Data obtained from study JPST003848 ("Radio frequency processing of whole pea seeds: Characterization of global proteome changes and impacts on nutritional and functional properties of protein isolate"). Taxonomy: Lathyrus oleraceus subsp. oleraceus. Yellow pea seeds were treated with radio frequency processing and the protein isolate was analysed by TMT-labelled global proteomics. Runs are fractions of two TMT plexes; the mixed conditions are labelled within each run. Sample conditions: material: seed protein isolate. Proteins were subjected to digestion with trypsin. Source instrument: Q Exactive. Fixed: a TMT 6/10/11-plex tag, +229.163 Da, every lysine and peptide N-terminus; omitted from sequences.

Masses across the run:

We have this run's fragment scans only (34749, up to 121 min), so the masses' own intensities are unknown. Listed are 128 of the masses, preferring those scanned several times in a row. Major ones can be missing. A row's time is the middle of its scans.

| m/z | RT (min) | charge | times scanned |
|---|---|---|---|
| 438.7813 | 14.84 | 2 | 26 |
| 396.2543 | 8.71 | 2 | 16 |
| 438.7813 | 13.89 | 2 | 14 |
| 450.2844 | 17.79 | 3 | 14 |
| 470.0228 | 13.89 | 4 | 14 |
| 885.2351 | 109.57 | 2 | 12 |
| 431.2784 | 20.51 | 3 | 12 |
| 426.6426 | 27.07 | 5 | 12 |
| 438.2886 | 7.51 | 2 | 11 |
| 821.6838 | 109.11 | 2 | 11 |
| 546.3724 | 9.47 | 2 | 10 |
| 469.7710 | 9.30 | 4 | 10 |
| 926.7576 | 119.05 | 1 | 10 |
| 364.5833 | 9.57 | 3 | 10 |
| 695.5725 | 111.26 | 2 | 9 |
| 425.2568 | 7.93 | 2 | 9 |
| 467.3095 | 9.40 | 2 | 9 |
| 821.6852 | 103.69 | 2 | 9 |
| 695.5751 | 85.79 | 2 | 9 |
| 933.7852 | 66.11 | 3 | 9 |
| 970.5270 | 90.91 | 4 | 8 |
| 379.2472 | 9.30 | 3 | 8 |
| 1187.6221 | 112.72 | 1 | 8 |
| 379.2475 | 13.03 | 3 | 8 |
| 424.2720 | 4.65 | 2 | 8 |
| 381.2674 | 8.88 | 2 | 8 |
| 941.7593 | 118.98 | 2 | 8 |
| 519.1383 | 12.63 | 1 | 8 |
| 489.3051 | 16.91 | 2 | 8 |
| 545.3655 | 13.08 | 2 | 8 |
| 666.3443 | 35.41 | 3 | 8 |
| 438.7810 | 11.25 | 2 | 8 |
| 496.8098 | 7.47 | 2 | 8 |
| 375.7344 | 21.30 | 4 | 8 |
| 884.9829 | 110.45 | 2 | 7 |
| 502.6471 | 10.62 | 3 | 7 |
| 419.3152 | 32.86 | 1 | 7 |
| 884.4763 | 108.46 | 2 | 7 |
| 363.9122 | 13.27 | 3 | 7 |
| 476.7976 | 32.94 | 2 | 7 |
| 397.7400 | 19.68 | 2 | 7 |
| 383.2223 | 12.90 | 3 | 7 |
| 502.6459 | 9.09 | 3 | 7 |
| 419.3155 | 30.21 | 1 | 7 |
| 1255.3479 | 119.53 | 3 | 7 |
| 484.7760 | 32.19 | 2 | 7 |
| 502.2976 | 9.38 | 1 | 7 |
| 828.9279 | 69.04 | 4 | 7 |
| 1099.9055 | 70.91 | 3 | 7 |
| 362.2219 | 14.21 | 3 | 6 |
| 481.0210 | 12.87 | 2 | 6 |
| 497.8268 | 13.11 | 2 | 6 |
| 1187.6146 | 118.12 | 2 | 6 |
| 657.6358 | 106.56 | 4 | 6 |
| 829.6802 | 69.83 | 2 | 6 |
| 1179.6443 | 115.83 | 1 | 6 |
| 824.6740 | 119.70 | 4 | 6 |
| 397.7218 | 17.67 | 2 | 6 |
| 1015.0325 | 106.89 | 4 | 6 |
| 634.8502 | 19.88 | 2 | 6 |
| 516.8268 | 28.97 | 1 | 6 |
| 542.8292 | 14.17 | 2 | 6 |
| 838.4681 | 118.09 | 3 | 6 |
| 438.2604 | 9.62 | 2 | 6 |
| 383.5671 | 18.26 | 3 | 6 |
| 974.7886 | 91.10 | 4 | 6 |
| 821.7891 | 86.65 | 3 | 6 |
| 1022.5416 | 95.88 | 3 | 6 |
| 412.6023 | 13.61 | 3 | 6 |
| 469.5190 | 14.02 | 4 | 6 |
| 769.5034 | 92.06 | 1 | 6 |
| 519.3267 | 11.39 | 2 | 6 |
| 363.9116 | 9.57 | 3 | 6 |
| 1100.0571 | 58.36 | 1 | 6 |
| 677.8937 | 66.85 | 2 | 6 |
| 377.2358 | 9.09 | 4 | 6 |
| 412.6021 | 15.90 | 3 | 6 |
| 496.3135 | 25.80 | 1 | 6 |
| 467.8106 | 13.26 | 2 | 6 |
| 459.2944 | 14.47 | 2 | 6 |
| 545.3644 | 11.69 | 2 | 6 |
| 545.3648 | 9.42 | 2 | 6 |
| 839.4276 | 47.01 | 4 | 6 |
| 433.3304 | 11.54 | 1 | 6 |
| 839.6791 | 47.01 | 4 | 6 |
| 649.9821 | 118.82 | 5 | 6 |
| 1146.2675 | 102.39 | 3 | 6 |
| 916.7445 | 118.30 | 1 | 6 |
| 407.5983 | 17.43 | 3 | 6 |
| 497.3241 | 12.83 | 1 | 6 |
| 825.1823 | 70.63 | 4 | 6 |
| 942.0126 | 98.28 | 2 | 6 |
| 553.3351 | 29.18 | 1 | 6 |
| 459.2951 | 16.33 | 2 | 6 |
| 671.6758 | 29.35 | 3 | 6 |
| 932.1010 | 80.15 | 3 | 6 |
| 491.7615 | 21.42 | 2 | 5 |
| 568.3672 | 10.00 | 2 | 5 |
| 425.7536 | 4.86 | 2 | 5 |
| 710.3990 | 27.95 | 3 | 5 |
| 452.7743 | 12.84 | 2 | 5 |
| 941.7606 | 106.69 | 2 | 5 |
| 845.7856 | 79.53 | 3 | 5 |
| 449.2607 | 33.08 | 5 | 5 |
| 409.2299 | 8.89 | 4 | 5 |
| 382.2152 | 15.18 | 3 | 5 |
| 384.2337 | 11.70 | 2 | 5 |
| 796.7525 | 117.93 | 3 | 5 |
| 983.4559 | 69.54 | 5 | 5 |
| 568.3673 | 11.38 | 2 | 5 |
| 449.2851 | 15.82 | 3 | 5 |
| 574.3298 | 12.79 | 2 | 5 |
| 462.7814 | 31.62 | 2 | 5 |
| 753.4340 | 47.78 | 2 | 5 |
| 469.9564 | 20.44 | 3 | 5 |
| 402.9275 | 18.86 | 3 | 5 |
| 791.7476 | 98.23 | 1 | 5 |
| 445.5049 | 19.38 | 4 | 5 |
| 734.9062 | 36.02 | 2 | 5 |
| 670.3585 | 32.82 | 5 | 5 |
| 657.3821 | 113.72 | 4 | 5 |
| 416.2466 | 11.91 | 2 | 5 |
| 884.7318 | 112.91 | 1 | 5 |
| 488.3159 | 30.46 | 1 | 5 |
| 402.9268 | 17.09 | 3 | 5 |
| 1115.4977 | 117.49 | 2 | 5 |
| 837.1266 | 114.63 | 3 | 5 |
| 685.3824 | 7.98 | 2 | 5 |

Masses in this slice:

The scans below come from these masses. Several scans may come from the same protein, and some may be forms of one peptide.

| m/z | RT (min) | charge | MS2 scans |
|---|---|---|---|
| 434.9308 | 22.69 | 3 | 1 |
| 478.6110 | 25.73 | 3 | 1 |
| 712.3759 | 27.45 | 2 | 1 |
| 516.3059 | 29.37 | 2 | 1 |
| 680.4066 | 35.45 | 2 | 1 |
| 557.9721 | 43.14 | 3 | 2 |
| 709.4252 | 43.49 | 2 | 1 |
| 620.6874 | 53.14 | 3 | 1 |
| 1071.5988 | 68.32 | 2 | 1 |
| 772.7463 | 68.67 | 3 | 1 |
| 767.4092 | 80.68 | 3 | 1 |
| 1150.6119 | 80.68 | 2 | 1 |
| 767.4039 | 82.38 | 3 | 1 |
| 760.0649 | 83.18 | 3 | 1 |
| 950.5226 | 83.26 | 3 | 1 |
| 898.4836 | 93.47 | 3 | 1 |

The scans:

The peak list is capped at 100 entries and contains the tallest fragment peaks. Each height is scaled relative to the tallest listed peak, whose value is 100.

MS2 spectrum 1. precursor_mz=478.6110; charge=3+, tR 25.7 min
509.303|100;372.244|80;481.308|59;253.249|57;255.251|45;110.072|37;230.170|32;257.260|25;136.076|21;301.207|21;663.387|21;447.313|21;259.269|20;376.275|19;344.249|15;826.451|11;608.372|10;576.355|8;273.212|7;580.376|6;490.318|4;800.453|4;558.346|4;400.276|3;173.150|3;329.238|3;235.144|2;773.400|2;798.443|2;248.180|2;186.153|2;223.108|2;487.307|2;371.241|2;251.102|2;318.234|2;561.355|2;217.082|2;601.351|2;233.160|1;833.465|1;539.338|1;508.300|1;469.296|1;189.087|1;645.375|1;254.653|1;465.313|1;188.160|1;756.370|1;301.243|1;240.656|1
Suggested sequence: AAHVYSEAK
Reliability: 99%
Fragment annotation: y1 = 376.275; y2 = 447.313; y3 = 576.355; y4 = 663.387; y5 = 826.451; b1 = 301.207; b2 = 372.244; b3 = 509.303; b4 = 608.372; y3-H2O = 558.346; y4-H2O = 645.375; a1 = 273.212; a2 = 344.249; a3 = 481.308; a4 = 580.376; internal SE-CO = 189.087; internal SE = 217.082; internal YS-CO = 223.108; internal YS = 251.102; H immonium = 110.072; Y immonium = 136.076; intact tag = 230.170

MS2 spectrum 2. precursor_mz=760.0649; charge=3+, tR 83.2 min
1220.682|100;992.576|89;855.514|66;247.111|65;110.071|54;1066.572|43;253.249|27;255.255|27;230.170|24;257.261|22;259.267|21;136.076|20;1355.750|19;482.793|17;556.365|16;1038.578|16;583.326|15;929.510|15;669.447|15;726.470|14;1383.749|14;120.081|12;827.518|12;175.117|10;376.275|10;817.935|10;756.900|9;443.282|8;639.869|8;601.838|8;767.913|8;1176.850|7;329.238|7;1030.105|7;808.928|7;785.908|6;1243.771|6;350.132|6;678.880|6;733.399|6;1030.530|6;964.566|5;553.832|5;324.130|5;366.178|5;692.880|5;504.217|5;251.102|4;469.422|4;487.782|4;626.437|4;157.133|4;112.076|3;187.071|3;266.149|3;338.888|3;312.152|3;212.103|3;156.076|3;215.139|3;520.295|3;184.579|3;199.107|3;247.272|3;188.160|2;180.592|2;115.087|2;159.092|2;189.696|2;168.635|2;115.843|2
Suggested sequence: VNLIGEHIDYEGYSVLPM
Reliability: 90%
Fragment annotation: y2 = 247.111; b1 = 329.238; b2 = 443.282; b3 = 556.365; b4 = 669.447; b5 = 726.470; b6 = 855.514; b7 = 992.576; b9 = 1220.682; b10 = 1383.749; b11^2 = 756.900; b7-H2O^2 = 487.782; b9-H2O^2 = 601.838; a6 = 827.518; a10 = 1355.750; internal GE = 187.071; internal YS = 251.102; internal GEH = 324.130; internal YEG = 350.132; internal HID = 366.178; H immonium = 110.071; Y immonium = 136.076; intact tag = 230.170

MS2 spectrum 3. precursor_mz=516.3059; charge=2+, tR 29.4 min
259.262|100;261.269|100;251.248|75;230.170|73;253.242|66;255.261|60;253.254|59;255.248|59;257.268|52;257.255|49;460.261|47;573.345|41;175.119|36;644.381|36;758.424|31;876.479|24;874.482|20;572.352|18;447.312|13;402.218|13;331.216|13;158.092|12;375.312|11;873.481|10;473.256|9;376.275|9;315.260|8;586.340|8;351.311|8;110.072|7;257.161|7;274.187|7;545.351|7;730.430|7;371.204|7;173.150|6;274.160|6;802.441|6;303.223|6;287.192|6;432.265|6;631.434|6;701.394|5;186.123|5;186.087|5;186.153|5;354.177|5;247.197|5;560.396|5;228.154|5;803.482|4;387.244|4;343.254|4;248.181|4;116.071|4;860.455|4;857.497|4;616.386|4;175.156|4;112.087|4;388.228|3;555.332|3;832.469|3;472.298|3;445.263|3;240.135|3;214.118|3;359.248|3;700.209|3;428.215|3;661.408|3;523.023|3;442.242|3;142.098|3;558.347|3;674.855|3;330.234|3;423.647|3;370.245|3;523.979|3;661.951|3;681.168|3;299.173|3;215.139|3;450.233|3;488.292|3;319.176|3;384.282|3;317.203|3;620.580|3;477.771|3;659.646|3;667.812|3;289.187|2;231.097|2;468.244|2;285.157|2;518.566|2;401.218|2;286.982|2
Suggested sequence: TIEANVR
Reliability: 45%
Not ruled out: TEIANVR 5%
Fragment annotation (top candidate): y1 = 175.119; y2 = 274.187; y3 = 388.228; y6 = 701.394; b1 = 331.216; b3 = 573.345; b4 = 644.381; b5 = 758.424; b6 = 857.497; y1-NH3 = 158.092; y2-NH3 = 257.161; y3-NH3 = 371.204; y4-NH3 = 442.242; b3-H2O = 555.332; a1 = 303.223; a3 = 545.351; a4 = 616.386; a5 = 730.430; R-NH3 immonium = 112.087; intact tag = 230.170

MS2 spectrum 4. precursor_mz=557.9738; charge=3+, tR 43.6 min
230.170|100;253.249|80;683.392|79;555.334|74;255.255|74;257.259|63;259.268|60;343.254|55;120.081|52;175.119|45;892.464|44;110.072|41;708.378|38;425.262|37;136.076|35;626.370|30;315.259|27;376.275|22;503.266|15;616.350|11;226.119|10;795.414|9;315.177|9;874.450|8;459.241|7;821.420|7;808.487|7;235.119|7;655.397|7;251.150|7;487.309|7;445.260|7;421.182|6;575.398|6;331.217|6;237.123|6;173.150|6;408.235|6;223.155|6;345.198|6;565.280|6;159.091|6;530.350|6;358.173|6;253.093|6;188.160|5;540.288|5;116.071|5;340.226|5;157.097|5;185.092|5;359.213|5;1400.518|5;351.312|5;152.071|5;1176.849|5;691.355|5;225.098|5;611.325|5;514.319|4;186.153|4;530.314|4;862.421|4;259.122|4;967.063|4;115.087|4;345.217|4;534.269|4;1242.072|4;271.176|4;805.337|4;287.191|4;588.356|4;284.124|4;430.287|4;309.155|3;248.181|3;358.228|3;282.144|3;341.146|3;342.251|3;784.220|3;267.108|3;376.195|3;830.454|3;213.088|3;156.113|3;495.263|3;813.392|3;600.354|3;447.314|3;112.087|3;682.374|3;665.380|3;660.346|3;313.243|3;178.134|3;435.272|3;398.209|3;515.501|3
Suggested sequence: LPDAGPPSPADHLR
Reliability: 99%
Fragment annotation: y1 = 175.119; y3 = 425.262; y4 = 540.288; y5 = 611.325; y6 = 708.378; y7 = 795.414; y7^2 = 398.209; y8 = 892.464; y9^2 = 495.263; b1 = 343.254; b3 = 555.334; b4 = 626.370; b5 = 683.392; y2-NH3 = 271.176; y3-NH3 = 408.235; y6-NH3 = 691.355; y8-H2O = 874.450; b5-H2O = 665.380; a1 = 315.259; a5 = 655.397; internal AGP = 226.119; internal PPS = 282.144; internal PDA = 284.124; internal PDAG = 341.146; internal PADH = 421.182; internal PADHL = 534.269; H immonium = 110.072; R-NH3 immonium = 112.087; intact tag = 230.170

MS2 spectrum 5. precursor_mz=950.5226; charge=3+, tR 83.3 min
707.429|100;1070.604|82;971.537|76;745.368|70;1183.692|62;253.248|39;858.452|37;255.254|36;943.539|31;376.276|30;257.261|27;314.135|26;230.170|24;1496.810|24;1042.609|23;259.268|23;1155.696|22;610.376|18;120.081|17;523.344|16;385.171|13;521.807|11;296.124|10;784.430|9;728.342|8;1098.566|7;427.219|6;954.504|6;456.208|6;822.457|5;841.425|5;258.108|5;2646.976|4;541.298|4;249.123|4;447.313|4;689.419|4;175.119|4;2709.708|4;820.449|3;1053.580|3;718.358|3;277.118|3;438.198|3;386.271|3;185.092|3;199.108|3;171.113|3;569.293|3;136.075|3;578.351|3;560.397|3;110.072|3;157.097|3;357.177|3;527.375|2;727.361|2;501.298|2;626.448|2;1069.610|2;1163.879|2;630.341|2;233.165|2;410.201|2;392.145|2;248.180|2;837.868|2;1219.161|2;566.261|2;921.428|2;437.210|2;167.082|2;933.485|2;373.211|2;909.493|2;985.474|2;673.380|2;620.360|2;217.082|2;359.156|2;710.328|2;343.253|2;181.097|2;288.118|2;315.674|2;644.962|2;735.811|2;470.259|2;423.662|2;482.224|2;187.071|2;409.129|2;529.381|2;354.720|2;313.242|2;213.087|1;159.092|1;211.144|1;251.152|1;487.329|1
Suggested sequence: RDEDLLVLPTDAALFEDPSFK
Reliability: 90%
Fragment annotation: y1 = 376.276; y2 = 523.344; y3 = 610.376; y4 = 707.429; y5 = 822.457; y7 = 1098.566; b1 = 386.271; b2 = 501.298; b2^2 = 251.152; b3 = 630.341; b3^2 = 315.674; b4 = 745.368; b5 = 858.452; b6 = 971.537; b7 = 1070.604; b8 = 1183.692; b11 = 1496.810; b12^2 = 784.430; y4-H2O = 689.419; y6-H2O = 933.485; b4-H2O = 727.361; b4-NH3 = 728.342; b5-NH3 = 841.425; b6-NH3 = 954.504; b7-NH3 = 1053.580; a6 = 943.539; a7 = 1042.609; a8 = 1155.696; internal PS-CO = 157.097; internal PS-H2O = 167.082; internal PT-CO = 171.113; internal PT-H2O = 181.097; internal PS = 185.092; internal DA = 187.071; internal PT = 199.108; internal LP = 211.144; internal DP = 213.087; internal TD = 217.082; internal FE-CO = 249.123; internal DAA = 258.108; internal FE = 277.118; internal TDA = 288.118; internal PTD-H2O = 296.124; internal PTD = 314.135; internal TDAA = 359.156; internal PTDA = 385.171; internal FED = 392.145; internal LPTD = 427.219; internal PTDAA = 456.208; internal PTDAAL = 569.293; F immonium = 120.081; intact tag = 230.170

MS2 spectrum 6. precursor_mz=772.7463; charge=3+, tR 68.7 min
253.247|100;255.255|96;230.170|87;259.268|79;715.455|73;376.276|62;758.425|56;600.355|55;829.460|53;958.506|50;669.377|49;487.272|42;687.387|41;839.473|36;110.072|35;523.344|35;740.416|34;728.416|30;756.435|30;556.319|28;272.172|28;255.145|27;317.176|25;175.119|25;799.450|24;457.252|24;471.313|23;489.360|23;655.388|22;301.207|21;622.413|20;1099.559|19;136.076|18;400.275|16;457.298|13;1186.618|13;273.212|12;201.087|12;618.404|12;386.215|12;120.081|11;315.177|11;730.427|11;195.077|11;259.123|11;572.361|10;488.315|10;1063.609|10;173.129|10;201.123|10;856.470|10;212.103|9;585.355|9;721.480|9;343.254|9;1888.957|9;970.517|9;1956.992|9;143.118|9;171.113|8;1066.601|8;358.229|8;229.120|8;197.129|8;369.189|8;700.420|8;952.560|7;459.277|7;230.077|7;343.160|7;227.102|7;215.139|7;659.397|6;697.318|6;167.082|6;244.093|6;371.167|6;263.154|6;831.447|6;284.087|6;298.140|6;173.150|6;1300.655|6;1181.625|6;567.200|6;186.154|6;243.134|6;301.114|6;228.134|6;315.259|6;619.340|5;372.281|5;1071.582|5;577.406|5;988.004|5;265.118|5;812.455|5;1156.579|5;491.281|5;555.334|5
Suggested sequence: AGELSAAELDNLM[+15.9949]TVVANPR
Reliability: 70%
Not ruled out: AGELSAAELENVM[+15.9949]TVVANPR 15%
Fragment annotation (top candidate): y1 = 175.119; y2 = 272.172; y3 = 386.215; y4 = 457.252; y5 = 556.319; y6 = 655.388; y7 = 756.435; b1 = 301.207; b2 = 358.229; b3 = 487.272; b4 = 600.355; b5 = 687.387; b6 = 758.425; b7 = 829.460; b8 = 958.506; b9 = 1071.582; b10 = 1186.618; b11 = 1300.655; y2-NH3 = 255.145; y3-NH3 = 369.189; y8-CH4SO = 839.473; y9-CH4SO = 952.560; y10-CH4SO = 1066.601; y11-CH4SO = 1181.625; b5-H2O = 669.377; b6-H2O = 740.416; a1 = 273.212; a3 = 459.277; a4 = 572.361; a5 = 659.397; a6 = 730.427; internal LDN = 343.160; intact tag = 230.170

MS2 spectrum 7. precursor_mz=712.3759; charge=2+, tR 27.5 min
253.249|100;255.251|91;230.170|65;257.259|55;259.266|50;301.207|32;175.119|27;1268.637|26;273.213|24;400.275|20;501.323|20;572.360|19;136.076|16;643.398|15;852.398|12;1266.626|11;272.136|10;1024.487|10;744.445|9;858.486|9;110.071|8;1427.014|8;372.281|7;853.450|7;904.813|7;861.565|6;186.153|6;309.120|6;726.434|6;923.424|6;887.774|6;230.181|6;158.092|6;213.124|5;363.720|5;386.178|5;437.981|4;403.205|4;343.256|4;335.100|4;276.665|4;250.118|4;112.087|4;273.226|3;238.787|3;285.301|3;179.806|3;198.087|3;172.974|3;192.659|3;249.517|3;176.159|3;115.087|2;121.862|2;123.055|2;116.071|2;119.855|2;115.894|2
Suggested sequence: AVTAATNYNNR
Reliability: 99%
Fragment annotation: y1 = 175.119; y3 = 403.205; y7 = 852.398; y8 = 923.424; y9 = 1024.487; b1 = 301.207; b2 = 400.275; b3 = 501.323; b4 = 572.360; b5 = 643.398; b6 = 744.445; b7 = 858.486; y1-NH3 = 158.092; y2-NH3 = 272.136; y3-NH3 = 386.178; b6-H2O = 726.434; a1 = 273.213; a2 = 372.281; R-NH3 immonium = 112.087; Y immonium = 136.076; intact tag = 230.170

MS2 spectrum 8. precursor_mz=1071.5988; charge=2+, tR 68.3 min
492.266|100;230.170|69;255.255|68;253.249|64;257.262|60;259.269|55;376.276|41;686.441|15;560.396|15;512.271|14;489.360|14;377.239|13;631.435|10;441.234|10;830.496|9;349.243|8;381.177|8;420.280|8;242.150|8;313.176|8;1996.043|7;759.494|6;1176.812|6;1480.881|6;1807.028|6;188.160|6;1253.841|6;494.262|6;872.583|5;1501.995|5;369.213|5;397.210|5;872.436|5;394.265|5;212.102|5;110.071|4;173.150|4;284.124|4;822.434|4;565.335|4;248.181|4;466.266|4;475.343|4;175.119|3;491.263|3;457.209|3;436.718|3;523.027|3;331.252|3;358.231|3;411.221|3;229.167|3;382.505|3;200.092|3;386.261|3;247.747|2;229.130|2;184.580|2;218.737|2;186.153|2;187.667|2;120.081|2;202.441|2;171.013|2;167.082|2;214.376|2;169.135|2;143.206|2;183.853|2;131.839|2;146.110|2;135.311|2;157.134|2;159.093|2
Suggested sequence: FDPPEGIVIDGSPNVK
Reliability: 90%
Fragment annotation: y1 = 376.276; y2 = 475.343; y4 = 686.441; y6 = 830.496; b1 = 377.239; b2 = 492.266; b6 = 872.436; a1 = 349.243; internal PEG = 284.124; internal PPEG = 381.177; internal PEGI = 397.210; internal PPEGI = 494.262; F immonium = 120.081; intact tag = 230.170

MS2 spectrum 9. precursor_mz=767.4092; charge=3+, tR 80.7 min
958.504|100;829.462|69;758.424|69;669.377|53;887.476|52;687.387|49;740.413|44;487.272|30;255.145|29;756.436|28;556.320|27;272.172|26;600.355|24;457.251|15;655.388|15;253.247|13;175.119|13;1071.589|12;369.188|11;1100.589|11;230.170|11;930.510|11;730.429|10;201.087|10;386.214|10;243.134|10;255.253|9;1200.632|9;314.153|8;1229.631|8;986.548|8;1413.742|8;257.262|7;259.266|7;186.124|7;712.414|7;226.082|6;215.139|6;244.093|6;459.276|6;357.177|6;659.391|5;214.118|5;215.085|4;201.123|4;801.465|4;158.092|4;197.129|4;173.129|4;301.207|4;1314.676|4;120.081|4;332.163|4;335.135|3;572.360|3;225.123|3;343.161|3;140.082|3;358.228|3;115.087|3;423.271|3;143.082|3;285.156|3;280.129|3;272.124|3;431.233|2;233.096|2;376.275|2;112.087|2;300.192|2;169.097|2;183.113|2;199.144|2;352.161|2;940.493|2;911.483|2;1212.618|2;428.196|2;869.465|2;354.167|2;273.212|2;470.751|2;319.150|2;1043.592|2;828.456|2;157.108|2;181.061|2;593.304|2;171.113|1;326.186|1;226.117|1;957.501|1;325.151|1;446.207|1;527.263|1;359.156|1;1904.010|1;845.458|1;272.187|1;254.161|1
Suggested sequence: AGELSAAELENVMTVVANPR
Reliability: 99%
Fragment annotation: y1 = 175.119; y2 = 272.172; y3 = 386.214; y4 = 457.251; y5 = 556.320; y6 = 655.388; y7 = 756.436; y8 = 887.476; y9 = 986.548; y10 = 1100.589; y11 = 1229.631; b1 = 301.207; b2 = 358.228; b3 = 487.272; b4 = 600.355; b5 = 687.387; b6 = 758.424; b7 = 829.462; b8 = 958.504; b9 = 1071.589; b10 = 1200.632; b11 = 1314.676; b12 = 1413.742; y1-H2O = 157.108; y1-NH3 = 158.092; y2-H2O = 254.161; y2-NH3 = 255.145; y3-NH3 = 369.188; y8-H2O = 869.465; b5-H2O = 669.377; b6-H2O = 740.413; b8-H2O = 940.493; a1 = 273.212; a3 = 459.276; a4 = 572.360; a5 = 659.391; a6 = 730.429; a7 = 801.465; a8 = 930.510; a9 = 1043.592; internal AA-CO = 115.087; internal AA = 143.082; internal VA = 171.113; internal LS-CO = 173.129; internal LS-H2O = 183.113; internal NV-CO = 186.124; internal VV = 199.144; internal AE = 201.087; internal LS = 201.123; internal NV = 214.118; internal MT-H2O = 215.085; internal EL-CO = 215.139; internal EL-H2O = 225.123; internal EN-H2O = 226.082; internal MT = 233.096; internal EL = 243.134; internal EN = 244.093; internal AAE = 272.124; internal VAN = 285.156; internal TVV = 300.192; internal VMT-H2O = 314.153; internal ENV-H2O = 325.151; internal VMT = 332.163; internal ENV = 343.161; internal LEN = 357.177; internal SAAE = 359.156; internal VMTV = 431.233; internal NVMT = 446.207; R-NH3 immonium = 112.087; intact tag = 230.170

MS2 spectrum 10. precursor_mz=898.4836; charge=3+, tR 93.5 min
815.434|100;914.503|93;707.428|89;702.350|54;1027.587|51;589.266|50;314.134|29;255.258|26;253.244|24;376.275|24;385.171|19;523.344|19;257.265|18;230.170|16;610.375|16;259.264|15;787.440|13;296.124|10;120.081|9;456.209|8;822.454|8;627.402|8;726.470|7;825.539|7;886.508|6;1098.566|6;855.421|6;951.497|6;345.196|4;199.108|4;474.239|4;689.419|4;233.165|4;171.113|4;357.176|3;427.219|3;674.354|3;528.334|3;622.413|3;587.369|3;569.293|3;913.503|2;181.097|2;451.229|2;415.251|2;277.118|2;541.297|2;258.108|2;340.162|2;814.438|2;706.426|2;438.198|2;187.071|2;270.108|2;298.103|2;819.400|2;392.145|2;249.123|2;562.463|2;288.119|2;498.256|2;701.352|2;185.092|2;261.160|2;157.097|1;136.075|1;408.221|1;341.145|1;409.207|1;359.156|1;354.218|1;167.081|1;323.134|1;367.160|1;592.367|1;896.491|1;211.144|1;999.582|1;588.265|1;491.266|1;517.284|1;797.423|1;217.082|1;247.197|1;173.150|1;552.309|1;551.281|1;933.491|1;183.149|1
Relative to scan 5, this peptide measures about 156.12 Da lighter. Shared peaks include that scan's y1, y2, y3, y4, y5 and y7. Shifted by that mass: that scan's b4 to 589.266 (b3 here), b5 to 702.350 (b4 here), b6 to 815.434 (b5 here), b7 to 914.503 (b6 here), b8 to 1027.587 (b7 here).
Suggested sequence: DEDLLVLPTDAALFEDPSFK
Reliability: 99%
Fragment annotation: y1 = 376.275; y2 = 523.344; y3 = 610.375; y4 = 707.428; y4^2 = 354.218; y5 = 822.454; y6 = 951.497; y7 = 1098.566; b1 = 345.196; b2 = 474.239; b3 = 589.266; b4 = 702.350; b5 = 815.434; b6 = 914.503; b7 = 1027.587; y3-H2O = 592.367; y4-H2O = 689.419; y6-H2O = 933.491; b5-H2O = 797.423; b6-H2O = 896.491; a4 = 674.354; a5 = 787.440; a6 = 886.508; internal PS-CO = 157.097; internal PS-H2O = 167.081; internal PT-CO = 171.113; internal PT-H2O = 181.097; internal LP-CO = 183.149; internal PS = 185.092; internal DA = 187.071; internal PT = 199.108; internal LP = 211.144; internal TD = 217.082; internal LF-CO = 233.165; internal FE-CO = 249.123; internal DAA = 258.108; internal LF = 261.160; internal TDA-H2O = 270.108; internal FE = 277.118; internal TDA = 288.119; internal PTD-H2O = 296.124; internal PTD = 314.134; internal TDAA = 359.156; internal PTDA = 385.171; internal FED = 392.145; internal LPTD = 427.219; internal PTDAA = 456.209; internal PTDAAL = 569.293; F immonium = 120.081; intact tag = 230.170

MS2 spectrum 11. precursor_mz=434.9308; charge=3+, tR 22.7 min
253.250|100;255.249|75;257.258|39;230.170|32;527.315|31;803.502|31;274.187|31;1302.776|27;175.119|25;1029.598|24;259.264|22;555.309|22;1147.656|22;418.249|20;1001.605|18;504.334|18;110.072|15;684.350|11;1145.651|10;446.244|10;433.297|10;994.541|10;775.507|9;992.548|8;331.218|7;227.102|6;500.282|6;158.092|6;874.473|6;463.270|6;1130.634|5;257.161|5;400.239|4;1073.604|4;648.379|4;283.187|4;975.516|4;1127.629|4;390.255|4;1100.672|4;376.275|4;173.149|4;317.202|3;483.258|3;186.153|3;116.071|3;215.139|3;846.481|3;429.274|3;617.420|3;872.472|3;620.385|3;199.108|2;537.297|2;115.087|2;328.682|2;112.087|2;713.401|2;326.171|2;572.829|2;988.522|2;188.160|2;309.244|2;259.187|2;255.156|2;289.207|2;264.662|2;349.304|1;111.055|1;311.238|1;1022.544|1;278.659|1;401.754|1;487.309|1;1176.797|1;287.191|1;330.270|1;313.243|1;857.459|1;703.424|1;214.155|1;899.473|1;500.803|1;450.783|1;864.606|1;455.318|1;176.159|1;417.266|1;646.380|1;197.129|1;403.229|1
Suggested sequence: SEKPEVR
Reliability: 99%
Fragment annotation: y1 = 175.119; y2 = 274.187; y3 = 403.229; y4 = 500.282; y5^2 = 429.274; b1 = 317.202; b2 = 446.244; b3 = 803.502; b4^2 = 450.783; b5 = 1029.598; y1-NH3 = 158.092; y2-NH3 = 257.161; y4-NH3 = 483.258; a1 = 289.207; a2 = 418.249; a3 = 775.507; a5 = 1001.605; prec = 1302.776; internal PEV = 326.171; internal EKPE = 713.401; R-NH3 immonium = 112.087; intact tag = 230.170
Probably co-isolated: TSHEIAGK (3+), giving y1 = 376.275; y2 = 433.297; y3 = 504.334; b3 = 555.309; y4 = 617.420; b4 = 684.350

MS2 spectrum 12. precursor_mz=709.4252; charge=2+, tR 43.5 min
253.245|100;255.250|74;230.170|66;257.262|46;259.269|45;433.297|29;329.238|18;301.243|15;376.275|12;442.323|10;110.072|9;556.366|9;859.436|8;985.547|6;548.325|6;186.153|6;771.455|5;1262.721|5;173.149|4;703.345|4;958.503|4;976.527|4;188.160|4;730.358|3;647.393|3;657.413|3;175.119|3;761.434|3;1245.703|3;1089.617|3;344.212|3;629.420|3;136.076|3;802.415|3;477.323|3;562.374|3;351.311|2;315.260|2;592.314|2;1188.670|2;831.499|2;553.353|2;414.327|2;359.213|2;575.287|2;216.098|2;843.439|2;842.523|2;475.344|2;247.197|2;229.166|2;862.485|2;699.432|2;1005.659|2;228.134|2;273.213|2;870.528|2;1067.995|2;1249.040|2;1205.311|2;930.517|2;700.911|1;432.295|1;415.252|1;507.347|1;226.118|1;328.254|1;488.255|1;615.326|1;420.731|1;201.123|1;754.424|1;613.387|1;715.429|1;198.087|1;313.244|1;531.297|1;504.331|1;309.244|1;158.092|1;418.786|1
Suggested sequence: VLNTNVDGK
Reliability: 99%
Fragment annotation: y1 = 376.275; y2 = 433.297; y3 = 548.325; y4 = 647.393; y5 = 761.434; y6 = 862.485; y7 = 976.527; y8 = 1089.617; b1 = 329.238; b2 = 442.323; b3 = 556.366; b4 = 657.413; b5 = 771.455; b6 = 870.528; b7 = 985.547; y3-NH3 = 531.297; b5-NH3 = 754.424; a1 = 301.243; a2 = 414.327; a4 = 629.420; prec-NH3^2 = 700.911; intact tag = 230.170

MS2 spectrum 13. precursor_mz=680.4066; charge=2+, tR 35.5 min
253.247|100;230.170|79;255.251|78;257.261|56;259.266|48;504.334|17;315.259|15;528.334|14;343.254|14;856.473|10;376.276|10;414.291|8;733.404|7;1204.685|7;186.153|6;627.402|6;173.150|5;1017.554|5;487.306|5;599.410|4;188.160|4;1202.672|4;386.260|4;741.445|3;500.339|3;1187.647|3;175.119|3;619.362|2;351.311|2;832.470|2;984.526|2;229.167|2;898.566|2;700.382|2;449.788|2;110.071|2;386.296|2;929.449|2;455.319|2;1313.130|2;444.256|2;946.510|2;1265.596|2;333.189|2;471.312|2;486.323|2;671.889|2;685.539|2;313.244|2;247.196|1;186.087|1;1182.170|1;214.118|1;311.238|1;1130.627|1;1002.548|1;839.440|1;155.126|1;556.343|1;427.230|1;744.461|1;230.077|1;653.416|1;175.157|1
Suggested sequence: IANVNDQK
Reliability: 99%
Fragment annotation: y1 = 376.276; y2 = 504.334; y3 = 619.362; y4 = 733.404; y5 = 832.470; y6 = 946.510; y7 = 1017.554; b1 = 343.254; b2 = 414.291; b3 = 528.334; b4 = 627.402; b5 = 741.445; b6 = 856.473; b7 = 984.526; y2-H2O = 486.323; y2-NH3 = 487.306; b6-NH3 = 839.440; a1 = 315.259; a2 = 386.296; a3 = 500.339; a4 = 599.410; prec-NH3^2 = 671.889; intact tag = 230.170

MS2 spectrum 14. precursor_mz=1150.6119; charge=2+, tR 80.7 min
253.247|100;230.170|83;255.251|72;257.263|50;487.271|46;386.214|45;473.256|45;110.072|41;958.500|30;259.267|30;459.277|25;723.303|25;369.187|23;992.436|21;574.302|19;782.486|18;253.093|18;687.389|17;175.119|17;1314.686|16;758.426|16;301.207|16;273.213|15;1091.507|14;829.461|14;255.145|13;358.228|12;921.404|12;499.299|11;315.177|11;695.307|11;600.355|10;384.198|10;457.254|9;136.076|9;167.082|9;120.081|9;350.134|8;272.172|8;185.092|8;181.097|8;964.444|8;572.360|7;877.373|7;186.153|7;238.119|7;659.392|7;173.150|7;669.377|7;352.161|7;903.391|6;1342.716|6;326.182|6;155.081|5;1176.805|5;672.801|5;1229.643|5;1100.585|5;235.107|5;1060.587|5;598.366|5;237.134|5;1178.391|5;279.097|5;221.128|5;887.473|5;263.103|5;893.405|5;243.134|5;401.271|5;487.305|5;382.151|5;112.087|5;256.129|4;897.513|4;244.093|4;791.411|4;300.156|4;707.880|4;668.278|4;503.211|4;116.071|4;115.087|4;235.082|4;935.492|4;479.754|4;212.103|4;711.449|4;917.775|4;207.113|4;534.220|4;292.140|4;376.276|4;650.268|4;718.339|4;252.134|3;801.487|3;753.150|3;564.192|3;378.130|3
Same neutral mass as scan 9, at another charge and at about the same time. Shared peaks include that scan's b8, b11, y1, y2, y3, y4, y8 and y10.
Suggested sequence: AGELSAAELENVMTVVANPR
Reliability: 98%
Fragment annotation: y1 = 175.119; y2 = 272.172; y3 = 386.214; y4 = 457.254; y8 = 887.473; y10 = 1100.585; y12 = 1342.716; b1 = 301.207; b2 = 358.228; b3 = 487.271; b4 = 600.355; b5 = 687.389; b6 = 758.426; b7 = 829.461; b8 = 958.500; b11 = 1314.686; y2-NH3 = 255.145; y3-NH3 = 369.187; b5-H2O = 669.377; a1 = 273.213; a3 = 459.277; a4 = 572.360; a5 = 659.392; internal GEL = 300.156; R-NH3 immonium = 112.087; intact tag = 230.170

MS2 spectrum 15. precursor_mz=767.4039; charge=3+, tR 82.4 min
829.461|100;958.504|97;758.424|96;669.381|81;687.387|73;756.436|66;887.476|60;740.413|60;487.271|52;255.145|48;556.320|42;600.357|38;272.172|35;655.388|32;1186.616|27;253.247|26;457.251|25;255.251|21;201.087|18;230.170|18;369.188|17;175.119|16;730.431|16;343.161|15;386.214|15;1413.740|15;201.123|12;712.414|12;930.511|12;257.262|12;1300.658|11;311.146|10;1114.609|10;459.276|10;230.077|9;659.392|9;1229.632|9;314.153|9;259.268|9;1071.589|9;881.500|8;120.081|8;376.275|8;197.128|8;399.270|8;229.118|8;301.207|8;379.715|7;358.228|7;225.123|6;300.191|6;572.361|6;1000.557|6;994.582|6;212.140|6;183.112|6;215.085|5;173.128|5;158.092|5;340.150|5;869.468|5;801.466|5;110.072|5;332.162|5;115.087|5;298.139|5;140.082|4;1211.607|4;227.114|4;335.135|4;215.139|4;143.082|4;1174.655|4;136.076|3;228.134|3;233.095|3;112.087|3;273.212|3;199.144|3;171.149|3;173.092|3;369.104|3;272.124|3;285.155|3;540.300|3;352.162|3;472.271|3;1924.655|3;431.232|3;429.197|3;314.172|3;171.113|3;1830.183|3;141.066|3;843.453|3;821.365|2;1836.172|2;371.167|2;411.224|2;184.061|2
Suggested sequence: AGELSAAELDNLMTVVANPR
Reliability: 90%
Fragment annotation: y1 = 175.119; y2 = 272.172; y3 = 386.214; y4 = 457.251; y5 = 556.320; y6 = 655.388; y7 = 756.436; y8 = 887.476; y9 = 1000.557; y10 = 1114.609; y11 = 1229.632; b1 = 301.207; b2 = 358.228; b3 = 487.271; b4 = 600.357; b5 = 687.387; b6 = 758.424; b7 = 829.461; b8 = 958.504; b9 = 1071.589; b10 = 1186.616; b11 = 1300.658; b12 = 1413.740; y1-NH3 = 158.092; y2-NH3 = 255.145; y3-NH3 = 369.188; y8-H2O = 869.468; b5-H2O = 669.381; b6-H2O = 740.413; a1 = 273.212; a3 = 459.276; a4 = 572.361; a5 = 659.392; a6 = 730.431; a7 = 801.466; a8 = 930.511; internal AA-CO = 115.087; internal AA = 143.082; internal VA = 171.113; internal VV-CO = 171.149; internal AE-CO = 173.092; internal LS-CO = 173.128; internal LS-H2O = 183.112; internal VV = 199.144; internal AE = 201.087; internal LS = 201.123; internal MT-H2O = 215.085; internal NL = 228.134; internal LD = 229.118; internal DN = 230.077; internal MT = 233.095; internal AAE = 272.124; internal VAN = 285.155; internal TVV = 300.191; internal MTV-H2O = 314.153; internal AEL = 314.172; internal MTV = 332.162; internal LDN = 343.161; internal AELD = 429.197; internal MTVV = 431.232; R-NH3 immonium = 112.087; intact tag = 230.170

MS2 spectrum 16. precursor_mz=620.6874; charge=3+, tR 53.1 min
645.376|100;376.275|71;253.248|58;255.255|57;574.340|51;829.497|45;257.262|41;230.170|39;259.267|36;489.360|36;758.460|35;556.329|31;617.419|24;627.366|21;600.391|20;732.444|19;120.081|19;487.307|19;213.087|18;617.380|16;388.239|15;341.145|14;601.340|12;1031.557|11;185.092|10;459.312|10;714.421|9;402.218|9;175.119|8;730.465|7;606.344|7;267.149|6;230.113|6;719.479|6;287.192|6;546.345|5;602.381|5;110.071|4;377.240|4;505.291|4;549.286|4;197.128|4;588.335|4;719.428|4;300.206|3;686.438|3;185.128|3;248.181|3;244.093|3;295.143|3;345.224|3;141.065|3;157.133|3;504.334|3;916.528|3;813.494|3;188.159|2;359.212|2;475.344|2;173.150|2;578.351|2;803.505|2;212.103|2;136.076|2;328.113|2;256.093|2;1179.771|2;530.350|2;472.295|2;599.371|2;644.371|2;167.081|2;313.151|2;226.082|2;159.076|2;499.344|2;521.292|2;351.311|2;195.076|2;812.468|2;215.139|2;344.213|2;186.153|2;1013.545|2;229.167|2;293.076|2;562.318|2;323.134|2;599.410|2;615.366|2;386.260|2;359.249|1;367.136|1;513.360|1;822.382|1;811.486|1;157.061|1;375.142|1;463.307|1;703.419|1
Suggested sequence: GTVSALASDPDQLK
Reliability: 99%
Fragment annotation: y1 = 376.275; y2 = 489.360; y3 = 617.419; y4 = 732.444; b1 = 287.192; b2 = 388.239; b3 = 487.307; b4 = 574.340; b5 = 645.376; b6 = 758.460; b7 = 829.497; b8 = 916.528; b9 = 1031.557; y1-NH3 = 359.249; y3-H2O = 599.410; y3-NH3 = 600.391; y5-NH3 = 812.468; b4-H2O = 556.329; b5-H2O = 627.366; b7-H2O = 811.486; b9-H2O = 1013.545; a3 = 459.312; a4 = 546.345; a5 = 617.380; a6 = 730.465; internal SA-H2O = 141.065; internal AL-CO = 157.133; internal SA = 159.076; internal DP-CO = 185.092; internal AL = 185.128; internal DP = 213.087; internal DQ = 244.093; internal DPD = 328.113; internal PDQ = 341.145; intact tag = 230.170

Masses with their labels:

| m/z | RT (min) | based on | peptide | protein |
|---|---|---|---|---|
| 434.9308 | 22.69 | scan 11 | SEKPEVR | Large ribosomal subunit protein eL24 (A0A9D4W684) |
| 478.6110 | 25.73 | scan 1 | AAHVYSEAK | Galactokinase (A0A9D5AQB7) |
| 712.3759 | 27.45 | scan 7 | AVTAATNYNNR | Galactokinase (A0A9D5AQB7) |
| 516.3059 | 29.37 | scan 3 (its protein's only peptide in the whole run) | TIEANVR (only a guess) | Altered inheritance of mitochondria protein 1 (A0A9D5BC66), if the peptide is right (rests on one peptide) |
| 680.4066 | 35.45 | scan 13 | IANVNDQK | Galactokinase (A0A9D5AQB7) |
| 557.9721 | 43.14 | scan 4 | LPDAGPPSPADHLR | L-ascorbate peroxidase (A0A9D4WQH1) |
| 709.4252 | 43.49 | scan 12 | VLNTNVDGK | Ribosomal 40S subunit protein S18A (A0A9D4WC46) |
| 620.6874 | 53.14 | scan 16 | GTVSALASDPDQLK | L-ascorbate peroxidase (A0A9D4WQH1) |
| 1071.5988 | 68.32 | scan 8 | FDPPEGIVIDGSPNVK | L-ascorbate peroxidase (A0A9D4WQH1) |
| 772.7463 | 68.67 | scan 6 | AGELSAAELDNLM[+15.9949]TVVANPR (uncertain) | Ribosomal 40S subunit protein S18A (A0A9D4WC46), if the peptide is right |
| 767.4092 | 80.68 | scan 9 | AGELSAAELENVMTVVANPR | a variant or close relative of Ribosomal 40S subunit protein S18A (A0A9D4WC46) |
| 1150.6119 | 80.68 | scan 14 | AGELSAAELENVMTVVANPR | a variant or close relative of Ribosomal 40S subunit protein S18A (A0A9D4WC46) |
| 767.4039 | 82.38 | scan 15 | AGELSAAELDNLMTVVANPR | Ribosomal 40S subunit protein S18A (A0A9D4WC46) |
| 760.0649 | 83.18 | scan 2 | VNLIGEHIDYEGYSVLPM | Galactokinase (A0A9D5AQB7) |
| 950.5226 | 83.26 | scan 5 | RDEDLLVLPTDAALFEDPSFK | L-ascorbate peroxidase (A0A9D4WQH1) |
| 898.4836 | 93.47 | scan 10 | DEDLLVLPTDAALFEDPSFK | L-ascorbate peroxidase (A0A9D4WQH1) |

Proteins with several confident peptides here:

- Scans 1, 2, 7 and 13: 4 peptides of Galactokinase (KIW84_040829, A0A9D5AQB7). These scans cover residues 57-74, 95-102, 256-266 and 366-374 of its 497 residues.
- Scans 4, 5, 8, 10 and 16: 5 peptides of L-ascorbate peroxidase (KIW84_052616, A0A9D4WQH1). These scans cover residues 95-108, 229-242, 313-333 and 364-379 of its 442 residues.
- Scans 9, 12, 14 and 15: 3 peptides of Ribosomal 40S subunit protein S18A (KIW84_065144, A0A9D4WC46) or of its close relatives. Scan 6 may belong here too.